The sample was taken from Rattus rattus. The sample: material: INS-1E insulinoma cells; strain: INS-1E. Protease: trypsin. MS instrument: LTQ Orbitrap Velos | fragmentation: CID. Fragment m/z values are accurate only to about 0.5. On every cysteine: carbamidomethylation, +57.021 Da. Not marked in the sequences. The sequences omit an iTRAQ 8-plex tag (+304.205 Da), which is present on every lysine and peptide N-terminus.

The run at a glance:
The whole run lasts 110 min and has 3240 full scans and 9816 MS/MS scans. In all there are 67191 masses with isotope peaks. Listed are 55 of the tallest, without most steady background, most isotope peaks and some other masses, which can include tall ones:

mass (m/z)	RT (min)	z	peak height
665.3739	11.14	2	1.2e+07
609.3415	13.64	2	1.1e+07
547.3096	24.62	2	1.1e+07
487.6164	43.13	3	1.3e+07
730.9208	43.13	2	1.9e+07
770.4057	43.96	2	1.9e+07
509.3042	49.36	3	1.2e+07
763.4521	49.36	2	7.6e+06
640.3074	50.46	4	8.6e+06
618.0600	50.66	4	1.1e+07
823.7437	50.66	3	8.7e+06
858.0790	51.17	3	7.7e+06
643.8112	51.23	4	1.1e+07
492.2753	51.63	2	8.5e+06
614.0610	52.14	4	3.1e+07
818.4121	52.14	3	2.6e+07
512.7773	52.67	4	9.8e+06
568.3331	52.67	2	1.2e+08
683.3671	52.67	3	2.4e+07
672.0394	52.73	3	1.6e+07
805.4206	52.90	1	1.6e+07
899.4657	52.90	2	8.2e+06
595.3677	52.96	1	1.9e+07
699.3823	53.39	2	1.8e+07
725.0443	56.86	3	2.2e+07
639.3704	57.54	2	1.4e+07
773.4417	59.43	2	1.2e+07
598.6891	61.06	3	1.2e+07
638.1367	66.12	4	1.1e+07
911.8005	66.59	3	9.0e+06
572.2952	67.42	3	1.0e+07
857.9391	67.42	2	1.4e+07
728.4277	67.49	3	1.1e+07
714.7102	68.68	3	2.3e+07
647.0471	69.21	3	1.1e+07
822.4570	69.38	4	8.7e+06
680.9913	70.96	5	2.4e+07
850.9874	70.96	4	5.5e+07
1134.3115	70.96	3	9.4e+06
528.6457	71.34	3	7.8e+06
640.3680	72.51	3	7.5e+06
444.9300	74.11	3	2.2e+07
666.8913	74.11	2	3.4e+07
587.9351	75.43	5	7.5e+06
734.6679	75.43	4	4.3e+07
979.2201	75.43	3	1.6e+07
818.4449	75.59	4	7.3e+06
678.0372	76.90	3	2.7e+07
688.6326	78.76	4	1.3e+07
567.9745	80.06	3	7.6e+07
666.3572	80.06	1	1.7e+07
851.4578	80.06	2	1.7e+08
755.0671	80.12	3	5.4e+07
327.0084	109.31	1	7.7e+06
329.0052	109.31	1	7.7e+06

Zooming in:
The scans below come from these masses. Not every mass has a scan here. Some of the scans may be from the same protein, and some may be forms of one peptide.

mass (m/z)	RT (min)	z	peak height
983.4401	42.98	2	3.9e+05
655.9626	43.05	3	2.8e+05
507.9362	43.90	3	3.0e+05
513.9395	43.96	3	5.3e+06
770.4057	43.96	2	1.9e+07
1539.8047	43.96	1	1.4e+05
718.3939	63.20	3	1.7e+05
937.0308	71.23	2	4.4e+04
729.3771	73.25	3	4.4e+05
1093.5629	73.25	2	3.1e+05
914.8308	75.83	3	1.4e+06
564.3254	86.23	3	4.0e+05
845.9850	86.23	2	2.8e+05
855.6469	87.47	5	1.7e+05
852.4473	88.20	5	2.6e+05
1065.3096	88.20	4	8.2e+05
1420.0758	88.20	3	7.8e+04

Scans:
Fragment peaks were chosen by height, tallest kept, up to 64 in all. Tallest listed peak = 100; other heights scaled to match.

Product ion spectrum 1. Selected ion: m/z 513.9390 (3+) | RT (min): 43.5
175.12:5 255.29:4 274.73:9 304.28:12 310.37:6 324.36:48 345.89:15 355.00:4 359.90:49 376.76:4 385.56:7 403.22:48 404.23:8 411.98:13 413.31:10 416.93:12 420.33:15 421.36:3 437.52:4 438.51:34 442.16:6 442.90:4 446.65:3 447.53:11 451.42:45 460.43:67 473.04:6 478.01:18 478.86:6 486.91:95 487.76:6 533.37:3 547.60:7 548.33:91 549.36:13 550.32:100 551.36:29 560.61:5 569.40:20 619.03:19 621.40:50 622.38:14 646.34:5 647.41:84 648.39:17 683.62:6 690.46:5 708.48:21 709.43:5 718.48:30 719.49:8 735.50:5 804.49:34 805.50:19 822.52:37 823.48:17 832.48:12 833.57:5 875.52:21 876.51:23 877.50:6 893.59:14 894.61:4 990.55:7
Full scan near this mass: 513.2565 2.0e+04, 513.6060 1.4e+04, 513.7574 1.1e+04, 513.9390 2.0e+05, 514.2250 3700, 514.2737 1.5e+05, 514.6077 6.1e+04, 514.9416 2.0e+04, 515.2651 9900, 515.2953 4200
Fragment assignments: y1+ +R at 175.12, y2+ +E at 304.28, y3+ +V at 403.22, y4+ +F at 550.32, y5+ +A at 621.40, y6+ +S at 708.48, y6++ at 355.00, y7+ +N at 822.52, y7++ at 411.98, y8+ +A at 893.59, y8++ at 447.53, b1+ +D at 420.33, b2+ +Q at 548.33, b2++ at 274.73, b3+ +V at 647.41, b3++ at 324.36, b4+ +A at 718.48, b4++ at 359.90, b5+ +N at 832.48, b5++ at 416.93, b6++ +S at 460.43, b7+ +A at 990.55, b8++ +F at 569.40, b9++ +V at 619.03, b10++ +E at 683.62, y4-NH3+ at 533.37, y6-H2O++ at 345.89, y8-H2O+ at 875.52, y8-NH3+ at 876.51, b6-H2O++ at 451.42, b7-H2O++ at 486.91, y3+ isotope at 404.23, b1+ isotope at 421.36, b2+ isotope at 549.36, y4+ isotope at 551.36, y5+ isotope at 622.38, b3+ isotope at 648.39, y6+ isotope at 709.43, b4+ isotope at 719.49, y7+ isotope at 823.48, b5+ isotope at 833.57, y8-NH3+ isotope at 877.50, y8+ isotope at 894.61
Assignment: DQVANSAFVER
Match probability: 0.99
Could also be: n/a

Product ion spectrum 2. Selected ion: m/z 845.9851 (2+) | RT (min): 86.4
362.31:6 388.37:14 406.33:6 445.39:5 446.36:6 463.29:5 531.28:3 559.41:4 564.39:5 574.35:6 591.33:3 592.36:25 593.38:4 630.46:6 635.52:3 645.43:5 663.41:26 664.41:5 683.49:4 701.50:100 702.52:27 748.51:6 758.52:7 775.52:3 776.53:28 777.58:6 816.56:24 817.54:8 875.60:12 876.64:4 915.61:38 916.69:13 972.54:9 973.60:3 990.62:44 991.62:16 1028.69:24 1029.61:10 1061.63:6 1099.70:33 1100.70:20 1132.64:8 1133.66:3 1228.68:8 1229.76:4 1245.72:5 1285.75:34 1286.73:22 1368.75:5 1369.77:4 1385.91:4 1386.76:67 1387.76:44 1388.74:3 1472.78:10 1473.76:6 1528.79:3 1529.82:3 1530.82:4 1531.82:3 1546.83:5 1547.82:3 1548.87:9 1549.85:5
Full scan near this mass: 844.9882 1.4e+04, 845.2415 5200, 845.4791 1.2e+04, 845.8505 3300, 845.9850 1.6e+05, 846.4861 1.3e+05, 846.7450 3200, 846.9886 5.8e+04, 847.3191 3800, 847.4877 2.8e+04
Fragment assignments: y4+ at 446.36, y5+ +L at 559.41, y6+ +A at 630.46, y7+ +A at 701.50, y8+ +D at 816.56, y9+ +V at 915.61, y10+ +I at 1028.69, y11+ +A at 1099.70, y12+ +E at 1228.68, y13+ +G at 1285.75, b1+ +T at 406.33, b2+ +G at 463.29, b3+ +E at 592.36, b4+ +A at 663.41, b5+ +I at 776.53, b6+ +V at 875.60, b7+ +D at 990.62, b8+ +A at 1061.63, b9+ +A at 1132.64, b10+ +L at 1245.72, y7-H2O+ at 683.49, b2-H2O+ at 445.39, b3-H2O+ at 574.35, b4-H2O+ at 645.43, b5-H2O+ at 758.52, b7-H2O+ at 972.54, b12-H2O+ at 1385.91, a3+ at 564.39, a4+ at 635.52, a5+ at 748.51, b3+ isotope at 593.38, b4+ isotope at 664.41, y7+ isotope at 702.52, b5+ isotope at 777.58, y8+ isotope at 817.54, b6+ isotope at 876.64, y9+ isotope at 916.69, b7+ isotope at 991.62, y10+ isotope at 1029.61, y11+ isotope at 1100.70, b9+ isotope at 1133.66, y12+ isotope at 1229.76, y13+ isotope at 1286.73
Assignment: TGEAIVDAALSALR
Match probability: 0.99
Could also be: n/a

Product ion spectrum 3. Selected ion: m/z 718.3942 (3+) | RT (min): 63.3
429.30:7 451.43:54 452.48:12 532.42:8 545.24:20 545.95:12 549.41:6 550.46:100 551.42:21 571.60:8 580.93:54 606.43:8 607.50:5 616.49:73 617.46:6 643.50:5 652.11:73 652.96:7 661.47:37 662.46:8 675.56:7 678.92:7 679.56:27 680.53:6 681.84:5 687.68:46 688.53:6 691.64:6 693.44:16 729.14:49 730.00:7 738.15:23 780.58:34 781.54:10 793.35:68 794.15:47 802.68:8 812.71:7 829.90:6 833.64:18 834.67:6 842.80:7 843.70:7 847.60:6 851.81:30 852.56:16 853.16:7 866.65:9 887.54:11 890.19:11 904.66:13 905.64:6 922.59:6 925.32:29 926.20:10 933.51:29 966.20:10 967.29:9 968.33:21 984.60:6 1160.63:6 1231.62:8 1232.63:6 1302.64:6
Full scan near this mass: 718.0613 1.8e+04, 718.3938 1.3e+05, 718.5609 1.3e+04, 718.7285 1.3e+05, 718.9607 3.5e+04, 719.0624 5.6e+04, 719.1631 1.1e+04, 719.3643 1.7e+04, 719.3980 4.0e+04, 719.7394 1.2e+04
Fragment assignments: y1+ +K at 451.43, y2+ +V at 550.46, y3+ +E at 679.56, y4+ +T at 780.58, y6+ +AA at 922.59, b3+ +NLE at 661.47, b5+ +PE at 887.54, b7+ +W(+15.99)A at 1160.63, b7++ at 580.93, b8+ +A at 1231.62, b8++ at 616.49, b9+ +A at 1302.64, b9++ at 652.11, b10++ +A at 687.68, y5-H2O+ at 833.64, y6-H2O+ at 904.66, b11-H2O++ at 729.14, b11++ or y11-H2O++ at 738.15, b13++ or y5+ at 851.81, y1+ isotope at 452.48, y2+ isotope at 551.42, y3+ isotope at 680.53, y4+ isotope at 781.54, b8+ isotope at 1232.63
Assignment: NLEPEW(+15.99)AAAATEVK
Match probability: 0.50
Could also be: NLEP(+15.99)EWAAAATEVK (confidence 0.25); other (confidence 0.25)

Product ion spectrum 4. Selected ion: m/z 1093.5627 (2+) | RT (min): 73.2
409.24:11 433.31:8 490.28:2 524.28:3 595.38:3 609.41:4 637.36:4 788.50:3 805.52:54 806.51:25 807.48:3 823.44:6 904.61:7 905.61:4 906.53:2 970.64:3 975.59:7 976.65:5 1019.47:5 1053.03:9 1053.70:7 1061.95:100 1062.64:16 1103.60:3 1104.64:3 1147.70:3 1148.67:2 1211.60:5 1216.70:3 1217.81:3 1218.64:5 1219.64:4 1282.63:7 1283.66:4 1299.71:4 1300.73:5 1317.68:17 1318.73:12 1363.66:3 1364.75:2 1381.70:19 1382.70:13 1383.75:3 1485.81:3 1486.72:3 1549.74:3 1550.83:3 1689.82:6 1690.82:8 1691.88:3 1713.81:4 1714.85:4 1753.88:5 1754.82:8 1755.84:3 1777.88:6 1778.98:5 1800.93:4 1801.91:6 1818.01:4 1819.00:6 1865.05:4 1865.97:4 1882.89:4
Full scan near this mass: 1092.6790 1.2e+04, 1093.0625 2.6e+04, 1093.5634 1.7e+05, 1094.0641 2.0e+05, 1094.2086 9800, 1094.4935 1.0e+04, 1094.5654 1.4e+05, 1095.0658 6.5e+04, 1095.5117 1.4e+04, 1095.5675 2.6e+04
Fragment assignments: y3+ +SFR at 409.24, y4+ +D at 524.28, y5+ +A at 595.38, y7+ +PL at 805.52, y8+ +V at 904.61, y9+ +A at 975.59, y10+ +Q at 1103.60, y11+ +L at 1216.70, y14+ +GEM(+15.99) at 1549.74, y16+ +GF at 1753.88, b1+ +Q at 433.31, b2+ +G at 490.28, b3+ +F at 637.36, b5+ +GE at 823.44, b8+ +M(+15.99)LQ at 1211.60, b9+ +A at 1282.63, b10+ +V at 1381.70, b14+ at 1777.88, b15+ +S at 1865.05, y7-NH3+ at 788.50, a3+ at 609.41, y8+ isotope at 905.61, y9+ isotope at 976.65, y10+ isotope at 1104.64, b9+ isotope at 1283.66, b10+ isotope at 1382.70, y14+ isotope at 1550.83, b14+ isotope at 1778.98, b15+ isotope at 1865.97
Assignment: QGFGEM(+15.99)LQAVPLADSFR
Match probability: 0.99
Could also be: n/a

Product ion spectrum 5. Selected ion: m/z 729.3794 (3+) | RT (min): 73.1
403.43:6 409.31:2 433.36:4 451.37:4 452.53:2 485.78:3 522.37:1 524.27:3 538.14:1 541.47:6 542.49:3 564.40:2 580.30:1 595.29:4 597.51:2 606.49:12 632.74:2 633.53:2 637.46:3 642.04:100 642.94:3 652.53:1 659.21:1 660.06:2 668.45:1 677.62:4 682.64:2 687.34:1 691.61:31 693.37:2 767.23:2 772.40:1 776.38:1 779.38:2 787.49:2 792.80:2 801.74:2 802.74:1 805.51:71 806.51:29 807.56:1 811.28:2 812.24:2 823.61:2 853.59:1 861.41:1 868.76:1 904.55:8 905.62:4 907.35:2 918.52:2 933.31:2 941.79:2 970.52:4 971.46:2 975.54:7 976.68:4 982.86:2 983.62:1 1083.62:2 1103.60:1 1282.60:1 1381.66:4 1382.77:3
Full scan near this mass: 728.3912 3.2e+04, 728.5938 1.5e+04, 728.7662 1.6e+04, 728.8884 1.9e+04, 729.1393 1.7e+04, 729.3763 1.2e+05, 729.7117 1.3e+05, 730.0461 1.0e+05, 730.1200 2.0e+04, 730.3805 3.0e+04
Same neutral mass as scan 4, at another charge and at about the same time. Shared peaks include scan 4's b3+, b10+, y4+, y5+, y7+, y8+, y9+ and y10+.
Fragment assignments: y4+ at 524.27, y5+ +A at 595.29, y7+ +PL at 805.51, y8+ +V at 904.55, y9+ +A at 975.54, y10+ +Q at 1103.60, b1+ +Q at 433.36, b3+ +GF at 637.46, b6+ +GEM(+15.99) at 970.52, b8++ +LQ at 606.49, b9++ +A at 642.04, b10+ +V at 1381.66, b10++ at 691.61, y7+ isotope at 806.51, y8+ isotope at 905.62, b6+ isotope at 971.46, y9+ isotope at 976.68, b10+ isotope at 1382.77
Assignment: QGFGEM(+15.99)LQAVPLADSFR
Match probability: 0.99
Could also be: n/a

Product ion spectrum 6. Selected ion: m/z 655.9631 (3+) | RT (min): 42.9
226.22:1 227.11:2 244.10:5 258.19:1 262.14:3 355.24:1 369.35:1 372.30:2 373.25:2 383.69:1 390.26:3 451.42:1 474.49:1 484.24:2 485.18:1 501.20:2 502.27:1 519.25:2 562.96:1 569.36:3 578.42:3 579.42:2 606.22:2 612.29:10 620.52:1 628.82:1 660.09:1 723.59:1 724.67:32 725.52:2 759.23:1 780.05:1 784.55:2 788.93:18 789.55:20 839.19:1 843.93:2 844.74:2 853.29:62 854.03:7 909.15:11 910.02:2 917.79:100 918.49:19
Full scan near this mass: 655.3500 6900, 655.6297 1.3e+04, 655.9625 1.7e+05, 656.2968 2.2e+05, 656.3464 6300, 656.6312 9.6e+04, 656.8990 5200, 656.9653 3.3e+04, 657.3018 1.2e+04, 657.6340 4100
Fragment assignments: y2+ +EN at 262.14, y3+ +Q at 390.26, y4+ +E at 519.25, b2+ +TY at 569.36, b8++ at 578.42, b10++ +YE at 724.67, b11++ +E at 788.93, b12++ +Q at 853.29, b13++ +E at 917.79, y2-H2O+ at 244.10, y3-H2O+ at 372.30
Assignment: TYASGYAHYEEQEN
Match probability: 0.99
Could also be: n/a

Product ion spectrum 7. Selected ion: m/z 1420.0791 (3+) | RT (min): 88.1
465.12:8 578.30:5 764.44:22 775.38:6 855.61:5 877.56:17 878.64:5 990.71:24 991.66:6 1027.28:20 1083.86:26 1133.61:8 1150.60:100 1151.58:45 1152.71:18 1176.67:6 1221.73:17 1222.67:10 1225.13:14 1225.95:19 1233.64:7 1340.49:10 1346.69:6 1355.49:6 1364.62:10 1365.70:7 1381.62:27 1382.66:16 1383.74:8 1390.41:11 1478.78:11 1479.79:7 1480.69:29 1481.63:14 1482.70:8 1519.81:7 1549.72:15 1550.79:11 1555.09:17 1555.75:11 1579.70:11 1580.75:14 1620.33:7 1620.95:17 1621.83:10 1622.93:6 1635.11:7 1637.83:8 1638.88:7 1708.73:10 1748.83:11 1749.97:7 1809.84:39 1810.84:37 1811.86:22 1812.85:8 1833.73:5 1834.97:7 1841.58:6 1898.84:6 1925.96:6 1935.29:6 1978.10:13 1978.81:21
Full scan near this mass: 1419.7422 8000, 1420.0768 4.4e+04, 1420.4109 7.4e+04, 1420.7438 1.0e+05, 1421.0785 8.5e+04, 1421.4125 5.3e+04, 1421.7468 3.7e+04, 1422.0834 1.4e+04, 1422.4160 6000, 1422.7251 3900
Fragment assignments: y11+ at 1221.73, y12+ +C at 1381.62, y13+ +V at 1480.69, y14+ +V at 1579.70, y15+ +E at 1708.73, y16+ +T at 1809.84, y22++ at 1355.49, y27++ at 1635.11, b1+ +C at 465.12, b2+ +L at 578.30, b4+ +GE at 764.44, b5+ +L at 877.56, b6+ +I at 990.71, b10+ at 1478.78, b11+ +A at 1549.72, b11++ at 775.38, b12+ +A at 1620.95, b13++ +K at 1027.28, b14++ +L at 1083.86, b17++ +PAD at 1225.13, b19++ +TE at 1340.49, y10-NH3+ at 1133.61, b8-H2O+ at 1233.64, y10+ or b7+ at 1150.60, y12-NH3+ or b9+ at 1364.62, y26++ or b23++ at 1555.09, b5+ isotope at 878.64, b6+ isotope at 991.66, y11+ isotope at 1222.67, y12+ isotope at 1382.66, b10+ isotope at 1479.79, y13+ isotope at 1481.63, b11+ isotope at 1550.79, b12+ isotope at 1621.83, y16+ isotope at 1810.84
Assignment: CLGELICTLNAAKLPADTEVVCAPPTAYIDFAR
Match probability: 0.99
Could also be: n/a

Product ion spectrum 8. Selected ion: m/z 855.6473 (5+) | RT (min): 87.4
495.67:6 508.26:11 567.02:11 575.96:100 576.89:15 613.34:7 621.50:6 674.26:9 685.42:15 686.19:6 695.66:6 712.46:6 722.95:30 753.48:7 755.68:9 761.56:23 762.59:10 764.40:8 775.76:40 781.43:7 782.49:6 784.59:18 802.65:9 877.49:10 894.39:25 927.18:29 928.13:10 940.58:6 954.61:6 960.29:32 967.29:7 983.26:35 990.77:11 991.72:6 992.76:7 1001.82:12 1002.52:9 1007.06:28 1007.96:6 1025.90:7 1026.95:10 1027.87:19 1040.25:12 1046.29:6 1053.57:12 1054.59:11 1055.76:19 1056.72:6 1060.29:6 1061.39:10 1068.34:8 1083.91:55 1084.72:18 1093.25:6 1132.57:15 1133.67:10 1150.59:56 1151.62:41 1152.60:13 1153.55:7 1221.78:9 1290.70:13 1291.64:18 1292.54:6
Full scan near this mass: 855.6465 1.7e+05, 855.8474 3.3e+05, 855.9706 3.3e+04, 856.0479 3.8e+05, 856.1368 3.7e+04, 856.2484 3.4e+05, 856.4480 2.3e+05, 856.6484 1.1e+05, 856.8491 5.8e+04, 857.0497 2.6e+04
Fragment assignments: y4+ at 508.26, y5+ +I at 621.50, y6+ +Y at 784.59, y9+ +PTA at 1053.57, y11+ +AP at 1221.78, b4+ at 764.40, b5+ +L at 877.49, b6+ +I at 990.77, b11++ at 775.76, b14++ +AKL at 1083.91, y10++ or b7++ at 575.96, b7-H2O+ or y10-H2O+ at 1132.57, y10+ or b7+ at 1150.59, b6+ isotope at 991.72
Assignment: CLGELICTLNAAKLP(+15.99)ADTEVVCAPPTAYIDFAR
Match probability: 0.35
Could also be: other (confidence 0.65)

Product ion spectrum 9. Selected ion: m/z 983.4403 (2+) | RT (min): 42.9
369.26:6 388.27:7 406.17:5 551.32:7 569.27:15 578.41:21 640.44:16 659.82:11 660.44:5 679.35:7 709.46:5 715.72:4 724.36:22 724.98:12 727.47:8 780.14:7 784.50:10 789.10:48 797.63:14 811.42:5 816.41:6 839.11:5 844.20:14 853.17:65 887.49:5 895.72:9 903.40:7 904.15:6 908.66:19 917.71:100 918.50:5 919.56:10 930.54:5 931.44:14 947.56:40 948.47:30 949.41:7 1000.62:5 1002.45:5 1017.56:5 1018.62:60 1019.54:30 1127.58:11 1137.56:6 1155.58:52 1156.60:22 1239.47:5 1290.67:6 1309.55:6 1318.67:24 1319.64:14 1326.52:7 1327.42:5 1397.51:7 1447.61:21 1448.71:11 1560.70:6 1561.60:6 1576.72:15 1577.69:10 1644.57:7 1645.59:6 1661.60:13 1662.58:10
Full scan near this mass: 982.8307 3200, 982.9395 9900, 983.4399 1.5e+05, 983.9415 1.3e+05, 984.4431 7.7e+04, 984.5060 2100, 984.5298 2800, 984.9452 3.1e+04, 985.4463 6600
The same neutral mass as scan 6, in a different charge state and at about the same time. The peaks in common include that scan's b2+, b8++, b10++, b11++, b12++ and b13++.
Fragment assignments: y6+ at 811.42, y7+ +H at 948.47, y10+ +GYA at 1239.47, y11+ +S at 1326.52, y12+ +A at 1397.51, y13+ +Y at 1560.70, b1+ +T at 406.17, b2+ +Y at 569.27, b3+ +A at 640.44, b4+ +S at 727.47, b5+ +G at 784.50, b6+ +Y at 947.56, b7+ +A at 1018.62, b8+ +H at 1155.58, b8++ at 578.41, b9+ +Y at 1318.67, b9++ at 659.82, b10+ +E at 1447.61, b10++ at 724.36, b11+ +E at 1576.72, b11++ at 789.10, b12++ +Q at 853.17, b13++ +E at 917.71, y7-NH3+ at 931.44, y8-NH3+ at 1002.45, y11-NH3+ at 1309.55, b2-H2O+ at 551.32, b4-H2O+ at 709.46, b7-H2O+ at 1000.62, b8-H2O+ at 1137.56, a6+ at 919.56, a8+ at 1127.58, a9+ at 1290.67, y7+ isotope at 949.41, b8+ isotope at 1156.60, b9+ isotope at 1319.64, y11+ isotope at 1327.42, b10+ isotope at 1448.71, y13+ isotope at 1561.60, b11+ isotope at 1577.69
Assignment: TYASGYAHYEEQEN
Match probability: 0.99
Could also be: n/a

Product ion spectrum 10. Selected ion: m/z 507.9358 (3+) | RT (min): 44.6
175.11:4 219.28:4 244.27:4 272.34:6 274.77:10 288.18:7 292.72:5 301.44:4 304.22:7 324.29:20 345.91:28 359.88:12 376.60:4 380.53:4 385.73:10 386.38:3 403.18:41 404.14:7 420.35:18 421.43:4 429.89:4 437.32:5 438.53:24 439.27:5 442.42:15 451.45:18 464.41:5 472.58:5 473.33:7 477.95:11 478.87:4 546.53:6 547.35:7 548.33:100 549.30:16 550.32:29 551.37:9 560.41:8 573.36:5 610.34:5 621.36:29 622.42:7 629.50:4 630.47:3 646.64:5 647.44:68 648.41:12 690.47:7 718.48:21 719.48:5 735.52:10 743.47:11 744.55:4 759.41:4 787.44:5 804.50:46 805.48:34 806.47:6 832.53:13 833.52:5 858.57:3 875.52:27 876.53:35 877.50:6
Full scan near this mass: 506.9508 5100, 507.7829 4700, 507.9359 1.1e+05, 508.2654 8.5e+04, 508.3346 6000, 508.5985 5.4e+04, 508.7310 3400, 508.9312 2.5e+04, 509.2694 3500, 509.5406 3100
Against scan 1, the neutral mass is about 18.01 Da lighter. Recurring here: scan 1's b3++, b4+, b4++, b5+, y1+, y2+, y4+ and y5+. Shifted by that mass, divided by the ion's charge: scan 1's b6++ to 451.45, b8++ to 560.41, y6+ to 690.47, y6++ to 345.91, y7+ to 804.50.
Fragment assignments: y1+ +R at 175.11, y2+ +E at 304.22, y4+ +FV at 550.32, y5+ +A at 621.36, y6+ +S(-18.01) at 690.47, y6++ at 345.91, y7+ +N at 804.50, y8+ +A at 875.52, y8++ at 438.53, b1+ +D at 420.35, b2+ +Q at 548.33, b2++ at 274.77, b3+ +V at 647.44, b3++ at 324.29, b4+ +A at 718.48, b4++ at 359.88, b5+ +N at 832.53, b6++ +S(-18.01) at 451.45, b8++ +AF at 560.41, b3-H2O+ at 629.50, b6-H2O++ at 442.42, b7-H2O++ at 477.95, y3+ or y7++ at 403.18, b1+ isotope at 421.43, b2+ isotope at 549.30, y4+ isotope at 551.37, y5+ isotope at 622.42, b3+ isotope at 648.41, b4+ isotope at 719.48, b5+ isotope at 833.52
Assignment: DQVANS(-18.01)AFVER
Match probability: 0.90
Could also be: n/a

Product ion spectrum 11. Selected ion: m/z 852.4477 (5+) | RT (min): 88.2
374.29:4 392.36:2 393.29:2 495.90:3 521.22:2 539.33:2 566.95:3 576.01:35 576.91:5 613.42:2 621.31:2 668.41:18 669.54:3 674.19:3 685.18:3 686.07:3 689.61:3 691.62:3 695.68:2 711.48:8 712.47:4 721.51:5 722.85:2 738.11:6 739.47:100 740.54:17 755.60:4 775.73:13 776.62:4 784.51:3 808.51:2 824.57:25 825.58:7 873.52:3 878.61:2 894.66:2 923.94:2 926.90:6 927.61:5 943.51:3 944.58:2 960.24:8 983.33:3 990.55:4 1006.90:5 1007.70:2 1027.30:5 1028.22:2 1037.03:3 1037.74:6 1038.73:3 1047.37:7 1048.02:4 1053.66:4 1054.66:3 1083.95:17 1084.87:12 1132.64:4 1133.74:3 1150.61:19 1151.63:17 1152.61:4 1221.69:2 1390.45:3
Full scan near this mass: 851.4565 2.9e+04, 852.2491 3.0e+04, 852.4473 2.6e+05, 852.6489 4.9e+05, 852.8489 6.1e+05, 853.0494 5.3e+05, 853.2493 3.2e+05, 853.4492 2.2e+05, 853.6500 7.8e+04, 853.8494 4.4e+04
Same neutral mass as scan 7, at another charge and at about the same time. Recurring here: that scan's b6+, b11++, b14++ and y11+.
Fragment assignments: y3+ +FAR at 393.29, y5+ +ID at 621.31, y6+ +Y at 784.51, y9+ +PTA at 1053.66, y11+ +AP at 1221.69, b6+ at 990.55, b11++ at 775.73, b14++ +AKL at 1083.95, y10++ or b7++ at 576.01, y10+ or b7+ at 1150.61, y9+ isotope at 1054.66
Assignment: CLGELICTLNAAKLPADTEVVCAPPTAYIDFAR
Match probability: 0.90
Could also be: n/a

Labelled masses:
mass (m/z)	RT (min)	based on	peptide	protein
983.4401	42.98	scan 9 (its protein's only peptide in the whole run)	TYASGYAHYEEQEN	Zfp330 (rests on one peptide)
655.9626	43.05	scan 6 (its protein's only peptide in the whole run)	TYASGYAHYEEQEN	Zfp330 (rests on one peptide)
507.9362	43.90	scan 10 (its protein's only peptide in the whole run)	DQVANS(-18.01)AFVER	Hsp90aa1 (rests on one peptide)
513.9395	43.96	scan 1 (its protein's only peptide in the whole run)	DQVANSAFVER	Hsp90aa1 (rests on one peptide)
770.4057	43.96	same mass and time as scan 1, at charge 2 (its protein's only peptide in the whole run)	DQVANSAFVER	Hsp90aa1 (rests on one peptide)
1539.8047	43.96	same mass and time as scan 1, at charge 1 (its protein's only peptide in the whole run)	DQVANSAFVER	Hsp90aa1 (rests on one peptide)
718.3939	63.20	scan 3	NLEPEW(+15.99)AAAATEVK (uncertain)	Pdia6, if the peptide is right
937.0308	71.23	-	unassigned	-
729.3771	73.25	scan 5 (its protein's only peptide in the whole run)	QGFGEM(+15.99)LQAVPLADSFR	Apex1 (rests on one peptide)
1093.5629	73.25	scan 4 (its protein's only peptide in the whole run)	QGFGEM(+15.99)LQAVPLADSFR	Apex1 (rests on one peptide)
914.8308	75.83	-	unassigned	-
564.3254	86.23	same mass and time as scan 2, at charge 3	TGEAIVDAALSALR	Pdia6
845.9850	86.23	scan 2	TGEAIVDAALSALR	Pdia6
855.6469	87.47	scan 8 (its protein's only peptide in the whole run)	CLGELICTLNAAKLP(+15.99)ADTEVVCAPPTAYIDFAR (only a guess)	Tpi1, if the peptide is right (rests on one peptide)
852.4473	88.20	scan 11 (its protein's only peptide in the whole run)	CLGELICTLNAAKLPADTEVVCAPPTAYIDFAR	Tpi1 (rests on one peptide)
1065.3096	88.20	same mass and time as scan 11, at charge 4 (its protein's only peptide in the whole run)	CLGELICTLNAAKLPADTEVVCAPPTAYIDFAR	Tpi1 (rests on one peptide)
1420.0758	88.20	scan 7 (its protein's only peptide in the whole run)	CLGELICTLNAAKLPADTEVVCAPPTAYIDFAR	Tpi1 (rests on one peptide)